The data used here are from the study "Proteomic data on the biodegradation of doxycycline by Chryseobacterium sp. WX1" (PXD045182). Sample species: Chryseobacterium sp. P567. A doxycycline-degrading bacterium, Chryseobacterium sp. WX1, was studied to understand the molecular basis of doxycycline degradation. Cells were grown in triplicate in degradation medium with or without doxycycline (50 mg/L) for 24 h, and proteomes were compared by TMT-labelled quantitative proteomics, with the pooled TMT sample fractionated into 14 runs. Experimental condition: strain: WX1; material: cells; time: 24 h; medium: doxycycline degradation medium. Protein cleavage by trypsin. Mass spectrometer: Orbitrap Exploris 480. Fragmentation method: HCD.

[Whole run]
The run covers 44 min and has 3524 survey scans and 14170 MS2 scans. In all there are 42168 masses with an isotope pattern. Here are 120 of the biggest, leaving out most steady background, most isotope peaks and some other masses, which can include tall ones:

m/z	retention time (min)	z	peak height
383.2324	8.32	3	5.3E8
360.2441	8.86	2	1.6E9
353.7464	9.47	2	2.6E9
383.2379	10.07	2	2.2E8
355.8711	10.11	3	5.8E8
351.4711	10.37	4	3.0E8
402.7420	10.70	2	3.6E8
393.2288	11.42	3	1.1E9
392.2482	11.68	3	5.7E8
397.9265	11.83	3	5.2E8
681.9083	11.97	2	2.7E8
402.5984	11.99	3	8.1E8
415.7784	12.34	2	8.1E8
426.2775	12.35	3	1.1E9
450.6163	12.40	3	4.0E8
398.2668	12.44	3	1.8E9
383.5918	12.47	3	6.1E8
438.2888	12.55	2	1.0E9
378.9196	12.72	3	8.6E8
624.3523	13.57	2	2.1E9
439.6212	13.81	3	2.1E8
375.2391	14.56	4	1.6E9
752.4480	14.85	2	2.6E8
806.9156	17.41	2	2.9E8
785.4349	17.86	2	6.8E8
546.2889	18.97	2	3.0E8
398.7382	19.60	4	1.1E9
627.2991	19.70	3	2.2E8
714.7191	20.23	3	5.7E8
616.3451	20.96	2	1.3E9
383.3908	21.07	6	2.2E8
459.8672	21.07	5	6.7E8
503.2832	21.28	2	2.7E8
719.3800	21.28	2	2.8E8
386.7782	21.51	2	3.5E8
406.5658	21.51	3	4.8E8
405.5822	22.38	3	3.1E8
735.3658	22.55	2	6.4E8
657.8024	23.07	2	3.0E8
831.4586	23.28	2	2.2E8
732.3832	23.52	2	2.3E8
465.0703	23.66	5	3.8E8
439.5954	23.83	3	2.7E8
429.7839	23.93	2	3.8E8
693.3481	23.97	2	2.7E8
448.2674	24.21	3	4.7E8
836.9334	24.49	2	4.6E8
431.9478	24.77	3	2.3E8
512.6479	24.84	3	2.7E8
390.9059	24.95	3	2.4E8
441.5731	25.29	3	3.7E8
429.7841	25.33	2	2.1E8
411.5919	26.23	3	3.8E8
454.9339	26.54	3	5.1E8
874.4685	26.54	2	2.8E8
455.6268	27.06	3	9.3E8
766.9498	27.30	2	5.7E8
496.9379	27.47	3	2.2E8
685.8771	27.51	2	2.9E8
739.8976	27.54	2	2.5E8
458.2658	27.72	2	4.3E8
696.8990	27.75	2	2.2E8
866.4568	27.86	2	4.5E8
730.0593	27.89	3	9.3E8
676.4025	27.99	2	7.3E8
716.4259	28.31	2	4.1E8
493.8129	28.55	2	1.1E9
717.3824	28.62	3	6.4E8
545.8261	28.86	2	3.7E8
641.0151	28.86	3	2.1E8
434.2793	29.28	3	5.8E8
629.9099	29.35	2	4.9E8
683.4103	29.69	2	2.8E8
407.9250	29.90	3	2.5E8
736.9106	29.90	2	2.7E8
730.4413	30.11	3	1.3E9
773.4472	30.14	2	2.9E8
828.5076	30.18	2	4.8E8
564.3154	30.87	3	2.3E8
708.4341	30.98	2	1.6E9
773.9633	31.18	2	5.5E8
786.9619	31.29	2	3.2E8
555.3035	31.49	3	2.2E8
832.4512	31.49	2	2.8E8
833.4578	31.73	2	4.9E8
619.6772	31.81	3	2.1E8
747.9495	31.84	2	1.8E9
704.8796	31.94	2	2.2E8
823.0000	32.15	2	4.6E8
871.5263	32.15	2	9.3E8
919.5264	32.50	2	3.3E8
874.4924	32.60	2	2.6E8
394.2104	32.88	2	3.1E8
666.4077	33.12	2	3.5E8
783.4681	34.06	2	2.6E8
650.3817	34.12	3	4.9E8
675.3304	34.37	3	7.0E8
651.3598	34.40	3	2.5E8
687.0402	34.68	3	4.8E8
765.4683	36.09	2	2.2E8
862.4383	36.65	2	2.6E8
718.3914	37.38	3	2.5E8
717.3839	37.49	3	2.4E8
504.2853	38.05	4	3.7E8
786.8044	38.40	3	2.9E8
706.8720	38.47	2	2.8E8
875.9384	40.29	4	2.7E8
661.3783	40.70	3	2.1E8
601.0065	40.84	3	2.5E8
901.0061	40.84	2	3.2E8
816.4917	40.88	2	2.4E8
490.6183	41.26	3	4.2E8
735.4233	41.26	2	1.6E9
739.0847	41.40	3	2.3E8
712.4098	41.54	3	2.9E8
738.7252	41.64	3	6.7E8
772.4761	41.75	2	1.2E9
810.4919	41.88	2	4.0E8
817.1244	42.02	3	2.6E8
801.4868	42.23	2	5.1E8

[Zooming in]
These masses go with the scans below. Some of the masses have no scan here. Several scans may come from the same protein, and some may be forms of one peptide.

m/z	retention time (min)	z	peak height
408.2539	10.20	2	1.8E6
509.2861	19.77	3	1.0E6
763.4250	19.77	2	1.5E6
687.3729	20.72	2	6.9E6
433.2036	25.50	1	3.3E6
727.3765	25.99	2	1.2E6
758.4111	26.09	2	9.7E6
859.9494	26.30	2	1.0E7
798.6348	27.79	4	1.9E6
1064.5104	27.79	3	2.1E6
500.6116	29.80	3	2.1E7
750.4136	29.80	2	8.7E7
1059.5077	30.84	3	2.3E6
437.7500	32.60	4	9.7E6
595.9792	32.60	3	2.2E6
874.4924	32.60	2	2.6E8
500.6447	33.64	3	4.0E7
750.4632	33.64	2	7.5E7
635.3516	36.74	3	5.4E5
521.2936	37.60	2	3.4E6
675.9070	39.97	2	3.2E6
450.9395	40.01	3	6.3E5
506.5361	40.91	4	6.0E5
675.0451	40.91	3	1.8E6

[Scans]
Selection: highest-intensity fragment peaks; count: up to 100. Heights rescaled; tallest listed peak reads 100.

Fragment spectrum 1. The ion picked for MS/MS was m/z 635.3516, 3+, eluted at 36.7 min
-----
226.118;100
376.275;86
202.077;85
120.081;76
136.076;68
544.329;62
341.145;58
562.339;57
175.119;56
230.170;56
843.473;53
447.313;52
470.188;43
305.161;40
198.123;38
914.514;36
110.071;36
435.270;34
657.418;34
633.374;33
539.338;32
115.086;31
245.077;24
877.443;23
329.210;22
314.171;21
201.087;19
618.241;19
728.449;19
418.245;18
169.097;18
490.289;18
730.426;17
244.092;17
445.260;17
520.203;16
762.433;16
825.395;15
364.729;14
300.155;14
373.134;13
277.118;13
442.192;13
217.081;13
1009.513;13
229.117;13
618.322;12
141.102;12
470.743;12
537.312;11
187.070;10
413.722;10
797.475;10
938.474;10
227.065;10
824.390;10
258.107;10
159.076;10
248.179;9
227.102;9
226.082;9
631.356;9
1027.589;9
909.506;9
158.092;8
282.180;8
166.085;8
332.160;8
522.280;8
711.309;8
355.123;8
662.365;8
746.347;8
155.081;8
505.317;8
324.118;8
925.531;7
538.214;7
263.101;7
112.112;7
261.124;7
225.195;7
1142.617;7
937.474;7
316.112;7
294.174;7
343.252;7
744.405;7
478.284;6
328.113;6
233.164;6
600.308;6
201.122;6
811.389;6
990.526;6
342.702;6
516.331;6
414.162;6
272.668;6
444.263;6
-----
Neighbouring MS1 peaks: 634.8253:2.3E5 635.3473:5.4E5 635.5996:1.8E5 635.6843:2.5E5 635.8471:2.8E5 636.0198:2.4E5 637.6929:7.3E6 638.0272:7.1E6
Peptide call: (tmt)-SQVLADALDEAN(deam)AK(tmt) (0.99)
Protein: Isocitrate dehydrogenase [NADP] (EG352_06005, A0AAD1DVL9, Chryseobacterium indologenes)
Fragment ions: 230.17 = tag ion, 258.11 = int. ADA, 300.16 = int. LAD, 316.11 = int. DEA, 376.28 = y1, 445.26 = b2, 447.31 = y2, 516.33 = a3, 522.28 = y8-H2O++, 544.33 = b3, 562.34 = y3, 633.37 = y4, 657.42 = b4, 728.45 = b5, 744.41 = y5-H2O, 843.47 = b6, 877.44 = y6, 914.51 = b7, 990.53 = y7, 1027.59 = b8, 1142.62 = b9

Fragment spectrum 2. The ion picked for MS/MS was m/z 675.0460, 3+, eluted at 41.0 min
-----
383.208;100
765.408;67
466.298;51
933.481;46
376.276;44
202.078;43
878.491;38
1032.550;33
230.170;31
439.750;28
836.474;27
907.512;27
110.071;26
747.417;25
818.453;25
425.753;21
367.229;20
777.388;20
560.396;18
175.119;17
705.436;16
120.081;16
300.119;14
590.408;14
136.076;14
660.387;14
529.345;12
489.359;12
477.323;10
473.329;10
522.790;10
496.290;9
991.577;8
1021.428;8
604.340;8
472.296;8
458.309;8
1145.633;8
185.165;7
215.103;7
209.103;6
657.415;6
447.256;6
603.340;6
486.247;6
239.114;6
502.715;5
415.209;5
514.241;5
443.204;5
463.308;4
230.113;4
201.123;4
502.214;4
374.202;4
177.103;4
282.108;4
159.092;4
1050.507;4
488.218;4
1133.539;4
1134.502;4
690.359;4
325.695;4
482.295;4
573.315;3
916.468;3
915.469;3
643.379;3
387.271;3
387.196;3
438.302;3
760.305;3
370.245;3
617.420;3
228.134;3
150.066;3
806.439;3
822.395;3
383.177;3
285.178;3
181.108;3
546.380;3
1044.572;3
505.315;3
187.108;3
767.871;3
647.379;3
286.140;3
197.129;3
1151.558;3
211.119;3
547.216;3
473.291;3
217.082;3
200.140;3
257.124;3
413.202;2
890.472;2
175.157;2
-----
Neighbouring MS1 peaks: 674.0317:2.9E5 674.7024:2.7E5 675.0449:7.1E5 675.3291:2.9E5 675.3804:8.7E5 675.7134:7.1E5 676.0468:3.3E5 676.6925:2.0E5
Peptide call: (tmt)-HVPSDIIVDASMAALVR (0.99)
Protein: Isocitrate dehydrogenase [NADP] (EG352_06005, A0AAD1DVL9, Chryseobacterium indologenes)
Fragment ions: 110.07 = immonium H, 175.12 = y1, 187.11 = int. VD-CO, 197.13 = int. VP, 215.10 = int. VD, 230.17 = tag ion, 282.11 = int. PSD-H2O, 286.14 = int. VDA, 300.12 = int. PSD, 325.70 = b4++, 367.23 = b1, 370.25 = y3-NH3, 374.20 = b5-H2O++, 383.21 = b5++, 387.27 = y3, 413.20 = int. PSDI, 438.30 = a2, 439.75 = b6++, 458.31 = y4, 466.30 = b2, 496.29 = b7++, 529.35 = y5, 603.34 = b9++, 660.39 = y6, 747.42 = y7, 765.41 = b5, 818.45 = y8, 878.49 = b6, 915.47 = y9-H2O, 916.47 = y9-H2O isotope, 933.48 = y9, 991.58 = b7, 1032.55 = y10, 1145.63 = y11

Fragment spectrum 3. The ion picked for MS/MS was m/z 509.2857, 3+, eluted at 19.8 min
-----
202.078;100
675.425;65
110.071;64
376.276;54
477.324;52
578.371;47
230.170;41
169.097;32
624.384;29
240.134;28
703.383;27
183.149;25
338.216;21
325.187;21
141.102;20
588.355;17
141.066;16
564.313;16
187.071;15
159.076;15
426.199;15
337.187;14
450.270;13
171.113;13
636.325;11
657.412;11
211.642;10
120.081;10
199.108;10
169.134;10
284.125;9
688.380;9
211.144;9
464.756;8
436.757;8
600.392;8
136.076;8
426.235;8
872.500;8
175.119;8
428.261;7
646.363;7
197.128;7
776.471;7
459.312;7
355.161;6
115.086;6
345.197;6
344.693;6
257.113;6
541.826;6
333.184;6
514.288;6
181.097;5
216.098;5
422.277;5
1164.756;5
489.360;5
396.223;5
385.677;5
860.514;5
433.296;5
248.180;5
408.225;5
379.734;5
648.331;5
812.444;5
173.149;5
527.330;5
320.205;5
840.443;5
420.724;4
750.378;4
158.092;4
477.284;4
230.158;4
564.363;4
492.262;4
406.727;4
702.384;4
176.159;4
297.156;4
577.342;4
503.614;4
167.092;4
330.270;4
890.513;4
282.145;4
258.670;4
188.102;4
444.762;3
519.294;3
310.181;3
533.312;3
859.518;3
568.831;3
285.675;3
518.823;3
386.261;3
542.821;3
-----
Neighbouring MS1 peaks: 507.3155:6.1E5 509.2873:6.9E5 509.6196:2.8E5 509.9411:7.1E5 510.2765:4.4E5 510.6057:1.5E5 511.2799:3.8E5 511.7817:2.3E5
Peptide call: ADPAAPINTPTTK(tmt) (0.99)
Protein: Cupin-like domain-containing protein (EU348_20530, A0A411DSY5, Chryseobacterium indologenes)
Fragment ions: 159.08 = a2, 187.07 = b2, 230.16 = y2-H2O++, 230.17 = tag ion, 240.13 = int. PAA, 284.13 = b3, 325.19 = int. PIN, 337.19 = int. PAAP, 338.22 = y4++, 355.16 = b4, 376.28 = y1, 379.73 = y5-H2O++, 396.22 = int. APIN, 426.20 = b5, 426.24 = int. PINT, 436.76 = y6-H2O++, 450.27 = int. PAAPI, 459.31 = y2-H2O, 477.32 = y2, 503.61 = precursor-NH3+++, 541.83 = y8-H2O++, 564.31 = int. PAAPIN, 577.34 = y9-H2O++, 578.37 = y3, 657.41 = y4-H2O, 675.43 = y4, 750.38 = b8, 776.47 = y5, 872.50 = y6-H2O, 890.51 = y6

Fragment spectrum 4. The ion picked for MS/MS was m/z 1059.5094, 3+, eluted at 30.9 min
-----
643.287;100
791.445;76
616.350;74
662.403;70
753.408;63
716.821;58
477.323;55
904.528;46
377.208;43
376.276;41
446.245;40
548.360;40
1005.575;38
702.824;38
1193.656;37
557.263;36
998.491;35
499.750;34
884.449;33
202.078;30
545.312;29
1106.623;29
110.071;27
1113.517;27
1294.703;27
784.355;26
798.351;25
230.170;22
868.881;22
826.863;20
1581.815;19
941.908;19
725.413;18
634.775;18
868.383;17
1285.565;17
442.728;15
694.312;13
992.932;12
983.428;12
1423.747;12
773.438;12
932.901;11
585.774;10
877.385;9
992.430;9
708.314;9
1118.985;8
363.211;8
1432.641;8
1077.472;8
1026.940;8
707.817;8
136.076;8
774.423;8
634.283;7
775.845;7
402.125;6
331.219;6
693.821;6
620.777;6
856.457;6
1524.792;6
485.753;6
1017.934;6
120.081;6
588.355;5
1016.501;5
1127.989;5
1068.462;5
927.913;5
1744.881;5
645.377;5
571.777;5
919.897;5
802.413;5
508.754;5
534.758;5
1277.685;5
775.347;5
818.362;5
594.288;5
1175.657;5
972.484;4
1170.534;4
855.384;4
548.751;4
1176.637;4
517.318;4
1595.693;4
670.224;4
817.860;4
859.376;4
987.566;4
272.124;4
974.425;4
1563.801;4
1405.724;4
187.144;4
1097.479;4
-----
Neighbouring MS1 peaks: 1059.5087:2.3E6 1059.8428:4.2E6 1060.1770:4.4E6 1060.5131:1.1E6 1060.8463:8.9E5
Peptide call: (tmt)-TDVAHMNN(deam)GDFYGTETSTTLENATK(tmt) (0.99)
Protein: Isocitrate dehydrogenase [NADP] (EG352_06005, A0AAD1DVL9, Chryseobacterium indologenes)
Fragment ions: 110.07 = immonium H, 120.08 = immonium F, 136.08 = immonium Y, 230.17 = tag ion, 331.22 = b1, 376.28 = y1, 377.21 = b5++, 402.13 = int. NN(deam)GD, 442.73 = b6++, 446.25 = b2, 477.32 = y2, 499.75 = b7++, 517.32 = a3, 545.31 = b3, 548.36 = y3, 548.75 = b8-NH3++, 557.26 = b8++, 585.77 = b9++, 588.36 = a4, 616.35 = b4, 634.28 = b10-H2O++, 634.78 = b10-NH3++, 643.29 = b10++, 645.38 = y4-NH3, 662.40 = y4, 707.82 = b11-H2O++, 708.31 = b11-NH3++, 716.82 = b11++, 725.41 = a5, 753.41 = b5, 773.44 = y5-H2O, 774.42 = y5-NH3, 791.45 = y5, 798.35 = b12++, 817.86 = b13-H2O++, 818.36 = b13-H2O++ isotope, 826.86 = b13++, 856.46 = a6, 868.38 = b14-H2O++, 868.88 = b14-NH3++, 877.39 = b14++, 884.45 = b6, 904.53 = y6, 932.90 = b15-H2O++, 941.91 = b15++, 983.43 = b16-H2O++, 987.57 = y7-H2O, 992.43 = b16++, 992.93 = b16++ isotope, 998.49 = b7, 1005.58 = y7, 1026.94 = b17-H2O++, 1077.47 = b18-H2O++, 1106.62 = y8, 1113.52 = b8, 1127.99 = b19-H2O++, 1170.53 = b9, 1176.64 = y9-NH3, 1193.66 = y9, 1277.69 = y10-NH3, 1285.57 = b10, 1294.70 = y10, 1405.72 = y11-H2O, 1423.75 = y11, 1432.64 = b11, 1524.79 = y12, 1563.80 = y13-H2O, 1581.82 = y13, 1595.69 = b12, 1744.88 = y14

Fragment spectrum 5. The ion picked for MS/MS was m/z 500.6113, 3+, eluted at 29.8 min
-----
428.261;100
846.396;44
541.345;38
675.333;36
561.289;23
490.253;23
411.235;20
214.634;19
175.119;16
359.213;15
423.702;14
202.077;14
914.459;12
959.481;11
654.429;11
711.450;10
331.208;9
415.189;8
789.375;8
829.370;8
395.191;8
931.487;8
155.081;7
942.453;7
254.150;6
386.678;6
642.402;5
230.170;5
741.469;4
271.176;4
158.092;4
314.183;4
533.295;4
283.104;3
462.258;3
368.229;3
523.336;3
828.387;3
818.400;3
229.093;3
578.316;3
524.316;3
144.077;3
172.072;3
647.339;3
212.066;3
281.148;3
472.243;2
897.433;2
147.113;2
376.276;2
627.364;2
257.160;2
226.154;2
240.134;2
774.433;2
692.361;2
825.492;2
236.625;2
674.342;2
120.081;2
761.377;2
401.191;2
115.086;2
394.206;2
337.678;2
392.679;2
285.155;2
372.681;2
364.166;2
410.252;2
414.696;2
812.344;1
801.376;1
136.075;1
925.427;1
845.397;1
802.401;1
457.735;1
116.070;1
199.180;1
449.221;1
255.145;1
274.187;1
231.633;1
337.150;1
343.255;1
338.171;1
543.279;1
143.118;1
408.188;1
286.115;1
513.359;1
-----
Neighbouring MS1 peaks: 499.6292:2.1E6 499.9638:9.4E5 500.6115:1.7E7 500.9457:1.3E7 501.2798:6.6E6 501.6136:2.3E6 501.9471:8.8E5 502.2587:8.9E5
Peptide call: (tmt)-EMANNGLIPGVR (0.99)
Protein: Small ribosomal subunit protein uS14 (rpsN, A0A0N0IVA5, Chryseobacterium indologenes)
Fragment ions: 144.08 = int. NG-CO, 155.08 = int. PG, 158.09 = y1-NH3, 172.07 = int. NG, 175.12 = y1, 214.63 = y4++, 229.09 = int. NN, 230.17 = tag ion, 254.15 = int. PGV, 257.16 = y2-NH3, 271.18 = y5++, 274.19 = y2, 285.16 = int. NGL, 286.12 = int. NNG, 314.18 = y3-NH3, 331.21 = y3, 359.21 = b1, 410.25 = y4-H2O, 411.24 = y4-NH3, 428.26 = y4, 462.26 = a2, 472.24 = b2-H2O, 490.25 = b2, 524.32 = y5-NH3, 533.30 = a3, 541.35 = y5, 543.28 = b3-H2O, 561.29 = b3, 647.34 = a4, 654.43 = y6, 675.33 = b4, 711.45 = y7, 761.38 = a5, 789.38 = b5, 818.40 = a6, 825.49 = y8, 828.39 = b6-H2O, 829.37 = b6-NH3, 846.40 = b6, 931.49 = a7, 942.45 = b7-NH3, 959.48 = b7

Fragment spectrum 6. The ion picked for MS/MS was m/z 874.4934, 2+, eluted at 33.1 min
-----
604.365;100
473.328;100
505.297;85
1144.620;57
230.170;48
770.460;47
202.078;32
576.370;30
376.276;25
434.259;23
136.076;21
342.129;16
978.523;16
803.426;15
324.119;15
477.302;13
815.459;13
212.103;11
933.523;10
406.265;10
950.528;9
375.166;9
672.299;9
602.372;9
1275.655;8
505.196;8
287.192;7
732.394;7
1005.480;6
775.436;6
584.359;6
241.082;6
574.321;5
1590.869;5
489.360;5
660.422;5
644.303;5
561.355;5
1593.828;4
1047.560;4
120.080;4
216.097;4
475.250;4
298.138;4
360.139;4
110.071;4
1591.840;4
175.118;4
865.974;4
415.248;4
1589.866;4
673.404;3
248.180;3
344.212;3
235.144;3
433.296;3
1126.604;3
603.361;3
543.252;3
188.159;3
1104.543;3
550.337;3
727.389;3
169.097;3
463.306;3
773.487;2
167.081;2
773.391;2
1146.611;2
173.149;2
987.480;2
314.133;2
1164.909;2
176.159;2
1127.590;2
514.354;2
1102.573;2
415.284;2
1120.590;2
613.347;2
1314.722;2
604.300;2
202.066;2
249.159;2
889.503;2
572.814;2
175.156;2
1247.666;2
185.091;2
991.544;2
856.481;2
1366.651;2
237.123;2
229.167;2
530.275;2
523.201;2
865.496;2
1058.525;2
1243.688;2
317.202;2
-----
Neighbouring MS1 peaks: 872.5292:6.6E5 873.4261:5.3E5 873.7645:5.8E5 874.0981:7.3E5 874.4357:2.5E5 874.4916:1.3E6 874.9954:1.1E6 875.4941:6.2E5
Peptide call: (tmt)-GFAVPNYPAEPK(tmt) (0.99)
Protein: Isocitrate dehydrogenase [NADP] (EG352_06005, A0AAD1DVL9, Chryseobacterium indologenes)
Fragment ions: 120.08 = immonium F, 136.08 = immonium Y, 169.10 = int. PA, 212.10 = int. PN, 230.17 = tag ion, 287.19 = b1, 298.14 = int. PAE, 375.17 = int. PNY, 376.28 = y1, 406.27 = a2, 434.26 = b2, 473.33 = y2, 477.30 = a3, 505.30 = b3, 543.25 = int. PNYPA, 572.81 = y8++, 576.37 = a4, 584.36 = y3-H2O, 602.37 = y3, 604.37 = b4, 613.35 = y9-H2O++, 672.30 = int. PNYPAE, 673.40 = y4, 770.46 = y5, 815.46 = b6, 865.97 = precursor-NH3++, 933.52 = y6, 950.53 = a7, 978.52 = b7, 1047.56 = y7, 1126.60 = y8-H2O, 1127.59 = y8-NH3, 1144.62 = y8, 1146.61 = b9, 1243.69 = y9, 1247.67 = a10, 1275.66 = b10, 1314.72 = y10

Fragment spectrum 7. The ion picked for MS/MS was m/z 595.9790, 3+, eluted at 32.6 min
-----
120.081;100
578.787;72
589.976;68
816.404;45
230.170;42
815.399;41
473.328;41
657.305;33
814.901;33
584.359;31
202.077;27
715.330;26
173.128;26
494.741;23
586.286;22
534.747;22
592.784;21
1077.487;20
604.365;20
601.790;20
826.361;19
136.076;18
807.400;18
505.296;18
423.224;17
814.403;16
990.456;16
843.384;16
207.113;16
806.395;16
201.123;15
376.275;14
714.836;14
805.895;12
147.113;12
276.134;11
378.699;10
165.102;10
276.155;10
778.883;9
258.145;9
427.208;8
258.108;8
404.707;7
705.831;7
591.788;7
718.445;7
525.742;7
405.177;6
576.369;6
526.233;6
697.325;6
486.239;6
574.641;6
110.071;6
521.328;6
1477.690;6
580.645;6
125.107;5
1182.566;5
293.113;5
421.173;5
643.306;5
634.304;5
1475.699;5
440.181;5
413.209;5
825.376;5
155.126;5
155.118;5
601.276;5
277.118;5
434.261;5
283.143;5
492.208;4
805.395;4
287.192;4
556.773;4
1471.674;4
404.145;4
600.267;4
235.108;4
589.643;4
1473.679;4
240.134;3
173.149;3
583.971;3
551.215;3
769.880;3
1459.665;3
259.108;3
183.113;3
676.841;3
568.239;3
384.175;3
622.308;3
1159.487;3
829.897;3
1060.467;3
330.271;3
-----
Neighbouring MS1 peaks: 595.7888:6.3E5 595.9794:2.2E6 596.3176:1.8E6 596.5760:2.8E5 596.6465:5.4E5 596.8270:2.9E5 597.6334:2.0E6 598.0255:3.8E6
Compared with scan 6, the neutral mass is about 37.94 Da heavier. Recurring here: scan 6's b1, b2, b3, b4, y1 and y2. Moved by the same mass, divided by the ion's charge: that scan's y8 to 1182.57, y8++ to 591.79.
Peptide call: (tmt)-GFAVPNYPAEPK(tmt), carrying a calcium ion in place of two protons (+37.947 Da) at an undetermined site (0.75); alternatively another sequence or form (0.25)
Protein: Isocitrate dehydrogenase [NADP] (EG352_06005, A0AAD1DVL9, Chryseobacterium indologenes), if the peptide is right
Fragment ions: 120.08 = immonium F, 136.08 = immonium Y, 230.17 = tag ion, 287.19 = b1, 376.28 = y1, 404.71 = y5++, 434.26 = b2, 473.33 = y2, 486.24 = y6++, 505.30 = b3, 534.75 = y7-NH3++, 576.37 = a4, 589.98 = precursor-H2O+++, 591.79 = y8++, 604.37 = b4, 622.31 = y3-H2O, 676.84 = y10++, 1182.57 = y8

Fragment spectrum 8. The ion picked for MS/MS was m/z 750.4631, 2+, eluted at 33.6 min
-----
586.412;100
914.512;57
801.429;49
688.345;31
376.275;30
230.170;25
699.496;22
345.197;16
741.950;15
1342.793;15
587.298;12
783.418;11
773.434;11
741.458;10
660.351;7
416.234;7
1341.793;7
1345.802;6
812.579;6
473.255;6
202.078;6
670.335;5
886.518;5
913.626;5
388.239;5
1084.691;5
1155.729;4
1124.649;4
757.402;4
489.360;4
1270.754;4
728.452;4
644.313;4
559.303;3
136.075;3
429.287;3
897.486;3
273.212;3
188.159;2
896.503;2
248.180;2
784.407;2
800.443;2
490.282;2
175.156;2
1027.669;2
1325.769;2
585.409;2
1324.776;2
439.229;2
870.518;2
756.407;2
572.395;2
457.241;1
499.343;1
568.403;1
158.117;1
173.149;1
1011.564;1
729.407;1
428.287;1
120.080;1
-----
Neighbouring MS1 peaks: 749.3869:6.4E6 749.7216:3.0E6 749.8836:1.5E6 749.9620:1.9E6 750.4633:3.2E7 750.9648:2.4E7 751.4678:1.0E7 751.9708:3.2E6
Peptide call: (tmt)-DAGNTIIPLK(tmt) (0.99)
Protein: SsrA-binding protein (smpB, A0A0N0ZX93, Chryseobacterium indologenes)
Fragment ions: 230.17 = tag ion, 345.20 = b1, 376.28 = y1, 388.24 = a2, 416.23 = b2, 473.26 = b3, 489.36 = y2, 559.30 = a4, 568.40 = y3-H2O, 586.41 = y3, 587.30 = b4, 660.35 = a5, 670.34 = b5-H2O, 688.35 = b5, 699.50 = y4, 741.46 = precursor-H2O++, 741.95 = precursor-NH3++, 773.43 = a6, 783.42 = b6-H2O, 784.41 = b6-NH3, 801.43 = b6, 812.58 = y5, 886.52 = a7, 896.50 = b7-H2O, 897.49 = b7-NH3, 913.63 = y6, 914.51 = b7, 1011.56 = b8, 1027.67 = y7, 1084.69 = y8, 1124.65 = b9, 1155.73 = y9

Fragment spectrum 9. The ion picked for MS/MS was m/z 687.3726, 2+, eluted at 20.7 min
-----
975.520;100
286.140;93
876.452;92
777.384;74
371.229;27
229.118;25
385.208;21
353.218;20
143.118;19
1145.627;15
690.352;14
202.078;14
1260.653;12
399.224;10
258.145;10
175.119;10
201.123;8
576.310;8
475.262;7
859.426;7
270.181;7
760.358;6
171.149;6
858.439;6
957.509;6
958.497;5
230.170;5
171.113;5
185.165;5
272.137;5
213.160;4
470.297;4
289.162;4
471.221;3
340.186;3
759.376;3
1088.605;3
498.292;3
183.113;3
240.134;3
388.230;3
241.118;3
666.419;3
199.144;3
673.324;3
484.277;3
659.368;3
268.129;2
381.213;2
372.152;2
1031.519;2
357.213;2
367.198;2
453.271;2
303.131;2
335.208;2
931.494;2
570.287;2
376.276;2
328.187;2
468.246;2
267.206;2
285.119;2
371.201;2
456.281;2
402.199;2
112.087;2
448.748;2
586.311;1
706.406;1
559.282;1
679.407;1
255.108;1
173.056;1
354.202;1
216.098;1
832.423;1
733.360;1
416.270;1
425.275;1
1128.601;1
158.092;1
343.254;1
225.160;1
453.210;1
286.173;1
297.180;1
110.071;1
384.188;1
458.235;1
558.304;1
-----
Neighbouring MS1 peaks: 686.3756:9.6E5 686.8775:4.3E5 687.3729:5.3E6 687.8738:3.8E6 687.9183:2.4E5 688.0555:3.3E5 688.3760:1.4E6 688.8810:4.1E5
Peptide call: IDGIVVSNTSVNR (0.99)
Protein: Dihydroorotate dehydrogenase (quinone) (pyrD, A0A411DRF6, Chryseobacterium indologenes)
Fragment ions: 112.09 = immonium R-NH3, 143.12 = int. GI-CO, 158.09 = y1-NH3, 171.11 = int. GI, 171.15 = int. VV-CO, 173.06 = int. DG, 175.12 = y1, 185.17 = int. IV-CO, 199.14 = int. VV, 201.12 = a2, 213.16 = int. IV, 216.10 = int. NT, 229.12 = b2, 258.15 = a3, 268.13 = b3-H2O, 270.18 = int. GIV, 272.14 = y2-NH3, 285.12 = int. SNT-H2O, 286.14 = b3, 289.16 = y2, 303.13 = int. SNT, 371.20 = y3-NH3, 371.23 = a4, 381.21 = b4-H2O, 385.21 = int. DGIV, 388.23 = y3, 399.22 = b4, 402.20 = int. VSNT, 458.24 = y4-NH3, 470.30 = a5, 475.26 = y4, 498.29 = b5, 558.30 = y5-H2O, 559.28 = y5-NH3, 576.31 = y5, 673.32 = y6-NH3, 690.35 = y6, 759.38 = y7-H2O, 760.36 = y7-NH3, 777.38 = y7, 858.44 = y8-H2O, 859.43 = y8-NH3, 876.45 = y8, 957.51 = y9-H2O, 958.50 = y9-NH3, 975.52 = y9, 1088.61 = y10, 1128.60 = y11-NH3, 1145.63 = y11, 1260.65 = y12

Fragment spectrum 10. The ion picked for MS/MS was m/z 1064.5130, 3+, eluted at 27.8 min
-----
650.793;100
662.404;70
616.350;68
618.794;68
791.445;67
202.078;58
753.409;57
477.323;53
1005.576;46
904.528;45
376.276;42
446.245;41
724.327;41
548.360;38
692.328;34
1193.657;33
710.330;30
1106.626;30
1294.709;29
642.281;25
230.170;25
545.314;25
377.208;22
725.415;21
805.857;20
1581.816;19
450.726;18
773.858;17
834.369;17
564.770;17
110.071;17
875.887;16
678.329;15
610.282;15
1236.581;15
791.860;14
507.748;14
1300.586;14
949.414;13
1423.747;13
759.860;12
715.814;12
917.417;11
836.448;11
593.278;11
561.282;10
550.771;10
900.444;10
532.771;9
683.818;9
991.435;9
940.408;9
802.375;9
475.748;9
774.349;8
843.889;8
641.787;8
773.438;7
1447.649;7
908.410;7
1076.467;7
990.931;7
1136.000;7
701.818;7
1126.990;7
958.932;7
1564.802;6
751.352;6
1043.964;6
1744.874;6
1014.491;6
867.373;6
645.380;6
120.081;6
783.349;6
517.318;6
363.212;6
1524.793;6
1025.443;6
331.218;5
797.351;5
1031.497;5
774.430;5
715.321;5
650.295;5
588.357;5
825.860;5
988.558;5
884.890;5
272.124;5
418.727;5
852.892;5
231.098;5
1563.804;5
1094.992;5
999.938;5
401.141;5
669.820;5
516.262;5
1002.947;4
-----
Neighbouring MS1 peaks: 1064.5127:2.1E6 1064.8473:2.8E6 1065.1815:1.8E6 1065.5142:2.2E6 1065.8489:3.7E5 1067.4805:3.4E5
Compared with scan 4, this peptide measures about 15.01 Da heavier. Recurring here: scan 4's y7, y8, y9, y10, y11, y12, y13 and y14. Moved by the same mass, divided by the ion's charge: scan 4's b8++ to 564.77, b9++ to 593.28, b10 to 1300.59, b10++ to 650.79, b11 to 1447.65.
Peptide call: (tmt)-TDVAHM(ox)NNGDFYGTETSTTLENATK(tmt) (0.99)
Protein: Isocitrate dehydrogenase [NADP] (EG352_06005, A0AAD1DVL9, Chryseobacterium indologenes)
Fragment ions: 110.07 = immonium H, 120.08 = immonium F, 230.17 = tag ion, 231.10 = int. TE, 331.22 = b1, 376.28 = y1, 377.21 = b5++, 401.14 = int. NNGD, 446.25 = b2, 450.73 = b6++, 477.32 = y2, 507.75 = b7++, 517.32 = a3, 545.31 = b3, 548.36 = y3, 564.77 = b8++, 588.36 = a4, 593.28 = b9++, 616.35 = b4, 641.79 = b10-H2O++, 642.28 = b10-NH3++, 645.38 = y4-NH3, 650.79 = b10++, 662.40 = y4, 715.32 = b11-H2O++, 715.81 = b11-NH3++, 724.33 = b11++, 725.42 = a5, 753.41 = b5, 773.44 = y5-H2O, 791.45 = y5, 797.35 = b12-NH3++, 805.86 = b12++, 825.86 = b13-NH3++, 834.37 = b13++, 836.45 = b6-CH4SO, 875.89 = b14-H2O++, 884.89 = b14++, 900.44 = b6, 904.53 = y6, 940.41 = b15-H2O++, 949.41 = b15++, 988.56 = y7-NH3, 990.93 = b16-H2O++, 991.44 = b16-H2O++ isotope, 999.94 = b16++, 1005.58 = y7, 1014.49 = b7, 1106.63 = y8, 1193.66 = y9, 1236.58 = b10-CH4SO, 1294.71 = y10, 1300.59 = b10, 1423.75 = y11, 1447.65 = b11, 1524.79 = y12, 1563.80 = y13-H2O, 1564.80 = y13-NH3, 1581.82 = y13, 1744.87 = y14

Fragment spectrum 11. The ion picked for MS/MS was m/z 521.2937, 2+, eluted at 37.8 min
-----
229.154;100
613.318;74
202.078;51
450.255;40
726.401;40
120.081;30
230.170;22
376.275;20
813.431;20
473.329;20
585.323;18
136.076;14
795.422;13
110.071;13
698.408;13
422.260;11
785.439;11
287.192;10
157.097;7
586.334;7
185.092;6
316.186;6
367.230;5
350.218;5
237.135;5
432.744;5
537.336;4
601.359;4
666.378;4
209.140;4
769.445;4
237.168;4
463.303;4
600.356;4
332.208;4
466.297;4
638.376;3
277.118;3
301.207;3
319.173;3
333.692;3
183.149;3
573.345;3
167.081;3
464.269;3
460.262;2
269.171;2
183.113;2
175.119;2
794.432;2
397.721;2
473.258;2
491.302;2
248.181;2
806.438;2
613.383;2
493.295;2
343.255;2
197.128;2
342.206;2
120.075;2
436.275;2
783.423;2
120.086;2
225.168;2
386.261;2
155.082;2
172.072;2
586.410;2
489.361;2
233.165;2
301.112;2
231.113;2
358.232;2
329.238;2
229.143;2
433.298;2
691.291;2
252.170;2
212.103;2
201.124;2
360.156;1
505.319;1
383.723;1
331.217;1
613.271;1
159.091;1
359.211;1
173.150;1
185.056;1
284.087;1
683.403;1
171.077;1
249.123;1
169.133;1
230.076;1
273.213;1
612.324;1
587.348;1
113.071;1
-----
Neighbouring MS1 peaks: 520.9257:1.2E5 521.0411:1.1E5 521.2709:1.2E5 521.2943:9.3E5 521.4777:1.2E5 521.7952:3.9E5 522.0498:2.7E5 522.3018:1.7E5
Peptide call: (tmt)-GYYLSPL (0.85); alternatively another sequence or form (0.15)
Protein: Response regulator transcription factor (EU348_02255, A0A411DI53, Chryseobacterium indologenes)
Fragment ions: 136.08 = immonium Y, 157.10 = int. SP-CO, 167.08 = int. SP-H2O, 183.11 = int. LS-H2O, 185.09 = int. SP, 201.12 = int. LS, 229.15 = y2, 230.17 = tag ion, 287.19 = b1, 316.19 = y3, 422.26 = a2, 450.26 = b2, 585.32 = a3, 613.32 = b3, 698.41 = a4, 726.40 = b4, 785.44 = a5, 795.42 = b5-H2O, 813.43 = b5

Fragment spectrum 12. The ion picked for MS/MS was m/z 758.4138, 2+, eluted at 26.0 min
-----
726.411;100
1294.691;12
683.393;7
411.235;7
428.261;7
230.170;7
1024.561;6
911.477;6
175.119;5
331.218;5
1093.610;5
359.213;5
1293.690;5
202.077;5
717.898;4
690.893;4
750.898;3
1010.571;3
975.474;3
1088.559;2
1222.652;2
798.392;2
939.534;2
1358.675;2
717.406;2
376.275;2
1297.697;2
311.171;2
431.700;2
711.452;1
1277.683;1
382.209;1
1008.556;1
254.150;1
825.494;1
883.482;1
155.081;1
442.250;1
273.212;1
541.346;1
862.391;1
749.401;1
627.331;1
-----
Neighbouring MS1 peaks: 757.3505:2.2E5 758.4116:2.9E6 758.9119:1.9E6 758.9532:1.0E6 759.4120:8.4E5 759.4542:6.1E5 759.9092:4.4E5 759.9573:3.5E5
Compared with scan 5, the neutral mass is about 16.00 Da heavier. Shared peaks include scan 5's b1, y1, y4, y5, y7 and y8. Shifted by that mass: scan 5's b6 to 862.39, b7 to 975.47.
Peptide call: (tmt)-EM(ox)ANNGLIPGVR (0.99)
Protein: Small ribosomal subunit protein uS14 (rpsN, A0A0N0IVA5, Chryseobacterium indologenes)
Fragment ions: 175.12 = y1, 230.17 = tag ion, 331.22 = a1, 359.21 = b1, 411.24 = y4-NH3, 428.26 = y4, 442.25 = b2-CH4SO, 541.35 = y5, 627.33 = b4-CH4SO, 711.45 = y7, 726.41 = precursor-CH4SO++, 749.40 = precursor-H2O++, 798.39 = b6-CH4SO, 825.49 = y8, 862.39 = b6, 911.48 = b7-CH4SO, 939.53 = y9, 975.47 = b7, 1010.57 = y10, 1024.56 = b8-CH4SO, 1088.56 = b8, 1093.61 = y11-CH4SO

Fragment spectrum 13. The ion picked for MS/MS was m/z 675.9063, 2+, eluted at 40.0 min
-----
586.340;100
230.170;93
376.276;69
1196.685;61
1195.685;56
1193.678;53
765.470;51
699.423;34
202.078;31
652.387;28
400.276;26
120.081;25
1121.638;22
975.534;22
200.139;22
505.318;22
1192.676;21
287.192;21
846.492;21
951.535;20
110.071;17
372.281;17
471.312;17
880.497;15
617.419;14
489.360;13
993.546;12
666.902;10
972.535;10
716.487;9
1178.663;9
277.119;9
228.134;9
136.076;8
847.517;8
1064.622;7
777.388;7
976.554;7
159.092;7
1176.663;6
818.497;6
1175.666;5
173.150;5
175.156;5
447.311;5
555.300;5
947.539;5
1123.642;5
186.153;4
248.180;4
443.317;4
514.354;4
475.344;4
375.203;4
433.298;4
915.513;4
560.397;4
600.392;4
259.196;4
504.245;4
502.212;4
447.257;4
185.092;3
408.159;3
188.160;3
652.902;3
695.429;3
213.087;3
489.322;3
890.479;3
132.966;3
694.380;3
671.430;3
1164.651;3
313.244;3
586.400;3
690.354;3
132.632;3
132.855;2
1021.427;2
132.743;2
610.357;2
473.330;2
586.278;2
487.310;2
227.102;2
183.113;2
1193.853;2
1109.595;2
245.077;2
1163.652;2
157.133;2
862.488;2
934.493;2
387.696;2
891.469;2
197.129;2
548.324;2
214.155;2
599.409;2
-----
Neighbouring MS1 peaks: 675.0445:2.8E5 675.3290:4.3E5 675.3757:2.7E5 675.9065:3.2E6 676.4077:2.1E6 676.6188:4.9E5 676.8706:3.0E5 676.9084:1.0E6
Peptide call: (tmt)-GLADLFEK(tmt) (0.99)
Protein: Isocitrate dehydrogenase [NADP] (EG352_06005, A0AAD1DVL9, Chryseobacterium indologenes)
Fragment ions: 120.08 = immonium F, 230.17 = tag ion, 259.20 = a1, 277.12 = int. FE, 287.19 = b1, 372.28 = a2, 376.28 = y1, 400.28 = b2, 443.32 = a3, 471.31 = b3, 487.31 = y2-H2O, 505.32 = y2, 586.34 = b4, 652.39 = y3, 666.90 = precursor-H2O++, 671.43 = a5, 699.42 = b5, 765.47 = y4, 818.50 = a6, 846.49 = b6, 862.49 = y5-H2O, 880.50 = y5, 947.54 = a7, 951.54 = y6, 975.53 = b7, 1064.62 = y7

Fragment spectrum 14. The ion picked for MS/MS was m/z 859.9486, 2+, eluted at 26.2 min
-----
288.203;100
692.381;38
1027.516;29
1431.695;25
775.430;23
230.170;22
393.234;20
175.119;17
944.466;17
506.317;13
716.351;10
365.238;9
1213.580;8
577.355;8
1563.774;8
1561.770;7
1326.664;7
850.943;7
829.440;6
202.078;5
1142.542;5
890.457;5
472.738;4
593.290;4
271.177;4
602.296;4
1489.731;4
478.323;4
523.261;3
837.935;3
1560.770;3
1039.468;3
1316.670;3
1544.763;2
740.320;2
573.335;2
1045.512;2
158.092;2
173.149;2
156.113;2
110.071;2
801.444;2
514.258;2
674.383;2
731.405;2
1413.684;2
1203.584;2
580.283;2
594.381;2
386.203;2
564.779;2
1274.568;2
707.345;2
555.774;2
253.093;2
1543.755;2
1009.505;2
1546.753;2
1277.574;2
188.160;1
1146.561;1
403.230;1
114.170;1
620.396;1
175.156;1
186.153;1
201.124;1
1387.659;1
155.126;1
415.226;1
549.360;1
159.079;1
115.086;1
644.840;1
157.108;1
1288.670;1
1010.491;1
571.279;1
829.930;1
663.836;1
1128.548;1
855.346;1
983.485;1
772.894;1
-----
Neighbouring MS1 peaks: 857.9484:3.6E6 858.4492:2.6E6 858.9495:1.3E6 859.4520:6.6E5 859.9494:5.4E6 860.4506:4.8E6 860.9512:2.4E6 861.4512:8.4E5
Peptide call: (tmt)-YLADHDTTGLDIR (0.99)
Protein: Isocitrate dehydrogenase [NADP] (EG352_06005, A0AAD1DVL9, Chryseobacterium indologenes)
Fragment ions: 110.07 = immonium H, 157.11 = y1-H2O, 158.09 = y1-NH3, 175.12 = y1, 230.17 = tag ion, 253.09 = int. DH, 271.18 = y2-NH3, 288.20 = y2, 365.24 = a1, 386.20 = y3-NH3, 393.23 = b1, 403.23 = y3, 472.74 = b6++, 478.32 = a2, 506.32 = b2, 514.26 = y9++, 523.26 = b7++, 549.36 = a3, 564.78 = b8-H2O++, 573.34 = y5, 577.36 = b3, 593.29 = b9-H2O++, 602.30 = b9++, 663.84 = y12++, 674.38 = y6, 692.38 = b4, 707.35 = b11-H2O++, 716.35 = b11++, 772.89 = b12++, 775.43 = y7, 801.44 = a5, 829.44 = b5, 850.94 = precursor-H2O++, 890.46 = y8, 944.47 = b6, 1009.51 = y9-H2O, 1010.49 = y9-NH3, 1027.52 = y9, 1045.51 = b7, 1128.55 = b8-H2O, 1142.54 = y10, 1146.56 = b8, 1203.58 = b9, 1213.58 = y11, 1288.67 = a10, 1316.67 = b10, 1326.66 = y12, 1413.68 = b11-H2O, 1431.70 = b11

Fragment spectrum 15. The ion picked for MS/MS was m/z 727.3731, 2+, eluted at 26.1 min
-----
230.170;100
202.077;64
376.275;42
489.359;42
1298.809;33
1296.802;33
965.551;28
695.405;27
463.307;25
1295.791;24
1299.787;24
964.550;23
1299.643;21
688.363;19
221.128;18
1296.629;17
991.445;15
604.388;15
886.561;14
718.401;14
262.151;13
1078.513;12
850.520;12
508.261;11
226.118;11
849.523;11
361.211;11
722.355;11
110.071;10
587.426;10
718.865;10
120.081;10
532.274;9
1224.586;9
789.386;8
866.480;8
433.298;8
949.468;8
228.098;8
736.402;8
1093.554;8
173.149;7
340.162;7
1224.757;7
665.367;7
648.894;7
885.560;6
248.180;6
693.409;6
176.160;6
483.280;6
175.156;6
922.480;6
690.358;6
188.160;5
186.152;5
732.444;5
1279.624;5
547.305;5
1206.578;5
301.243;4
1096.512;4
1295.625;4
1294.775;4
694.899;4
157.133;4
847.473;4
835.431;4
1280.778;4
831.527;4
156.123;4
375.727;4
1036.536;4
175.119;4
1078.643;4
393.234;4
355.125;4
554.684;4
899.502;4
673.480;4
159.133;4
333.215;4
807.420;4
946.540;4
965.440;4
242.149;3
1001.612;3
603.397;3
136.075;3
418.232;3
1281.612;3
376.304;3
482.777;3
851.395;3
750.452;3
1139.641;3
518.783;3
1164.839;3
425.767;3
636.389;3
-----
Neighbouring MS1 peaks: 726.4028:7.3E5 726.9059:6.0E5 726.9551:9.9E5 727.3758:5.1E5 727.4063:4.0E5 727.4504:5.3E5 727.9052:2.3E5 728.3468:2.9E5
Peptide call: (tmt)-MGNWASDSK(tmt) (0.90)
Protein: a variant or close relative of Isocitrate dehydrogenase [NADP] (EG352_06005, A0AAD1DVL9, Chryseobacterium indologenes)
Fragment ions: 230.17 = tag ion, 333.22 = a1, 361.21 = b1, 376.28 = y1, 418.23 = b2, 463.31 = y2, 532.27 = b3, 665.37 = y4, 718.87 = precursor-NH3++, 736.40 = y5, 789.39 = b5, 922.48 = y6, 991.45 = b7, 1093.55 = y8

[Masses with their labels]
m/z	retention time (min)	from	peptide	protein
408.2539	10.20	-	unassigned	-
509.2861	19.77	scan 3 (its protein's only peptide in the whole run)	ADPAAPINTPTTK(tmt)	Cupin-like domain-containing protein (A0A411DSY5) (rests on one peptide)
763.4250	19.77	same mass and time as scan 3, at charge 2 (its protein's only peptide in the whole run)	ADPAAPINTPTTK(tmt)	Cupin-like domain-containing protein (A0A411DSY5) (rests on one peptide)
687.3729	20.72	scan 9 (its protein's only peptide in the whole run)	IDGIVVSNTSVNR	pyrD (rests on one peptide)
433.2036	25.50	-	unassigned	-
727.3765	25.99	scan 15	(tmt)-MGNWASDSK(tmt)	a variant or close relative of Isocitrate dehydrogenase [NADP] (A0AAD1DVL9)
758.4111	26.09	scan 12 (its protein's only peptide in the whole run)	(tmt)-EM(ox)ANNGLIPGVR	rpsN (rests on one peptide)
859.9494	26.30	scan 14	(tmt)-YLADHDTTGLDIR	Isocitrate dehydrogenase [NADP] (A0AAD1DVL9)
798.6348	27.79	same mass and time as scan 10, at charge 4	(tmt)-TDVAHM(ox)NNGDFYGTETSTTLENATK(tmt)	Isocitrate dehydrogenase [NADP] (A0AAD1DVL9)
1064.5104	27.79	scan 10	(tmt)-TDVAHM(ox)NNGDFYGTETSTTLENATK(tmt)	Isocitrate dehydrogenase [NADP] (A0AAD1DVL9)
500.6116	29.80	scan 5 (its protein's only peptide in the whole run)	(tmt)-EMANNGLIPGVR	rpsN (rests on one peptide)
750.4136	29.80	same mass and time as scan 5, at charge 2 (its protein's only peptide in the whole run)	(tmt)-EMANNGLIPGVR	rpsN (rests on one peptide)
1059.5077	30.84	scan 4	(tmt)-TDVAHMNN(deam)GDFYGTETSTTLENATK(tmt)	Isocitrate dehydrogenase [NADP] (A0AAD1DVL9)
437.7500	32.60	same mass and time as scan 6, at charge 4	(tmt)-GFAVPNYPAEPK(tmt)	Isocitrate dehydrogenase [NADP] (A0AAD1DVL9)
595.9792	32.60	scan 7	(tmt)-GFAVPNYPAEPK(tmt) + a calcium ion in place of two protons (+37.947 Da) (site open) (uncertain)	Isocitrate dehydrogenase [NADP] (A0AAD1DVL9), if the peptide is right
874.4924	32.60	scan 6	(tmt)-GFAVPNYPAEPK(tmt)	Isocitrate dehydrogenase [NADP] (A0AAD1DVL9)
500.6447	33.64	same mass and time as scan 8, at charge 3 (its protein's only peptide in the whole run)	(tmt)-DAGNTIIPLK(tmt)	smpB (rests on one peptide)
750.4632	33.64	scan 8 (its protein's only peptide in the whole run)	(tmt)-DAGNTIIPLK(tmt)	smpB (rests on one peptide)
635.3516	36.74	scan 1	(tmt)-SQVLADALDEAN(deam)AK(tmt)	Isocitrate dehydrogenase [NADP] (A0AAD1DVL9)
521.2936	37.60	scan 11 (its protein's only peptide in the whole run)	(tmt)-GYYLSPL	Response regulator transcription factor (A0A411DI53) (rests on one peptide)
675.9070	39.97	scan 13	(tmt)-GLADLFEK(tmt)	Isocitrate dehydrogenase [NADP] (A0AAD1DVL9)
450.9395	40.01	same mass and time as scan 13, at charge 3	(tmt)-GLADLFEK(tmt)	Isocitrate dehydrogenase [NADP] (A0AAD1DVL9)
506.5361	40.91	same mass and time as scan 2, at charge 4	(tmt)-HVPSDIIVDASMAALVR	Isocitrate dehydrogenase [NADP] (A0AAD1DVL9)
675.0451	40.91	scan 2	(tmt)-HVPSDIIVDASMAALVR	Isocitrate dehydrogenase [NADP] (A0AAD1DVL9)

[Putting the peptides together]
- Scans 1, 2, 4, 6, 10, 13, 14 and 15: 7 peptides of Isocitrate dehydrogenase [NADP] (EG352_06005, A0AAD1DVL9, Chryseobacterium indologenes) or of its close relatives. Scan 7 may belong here too.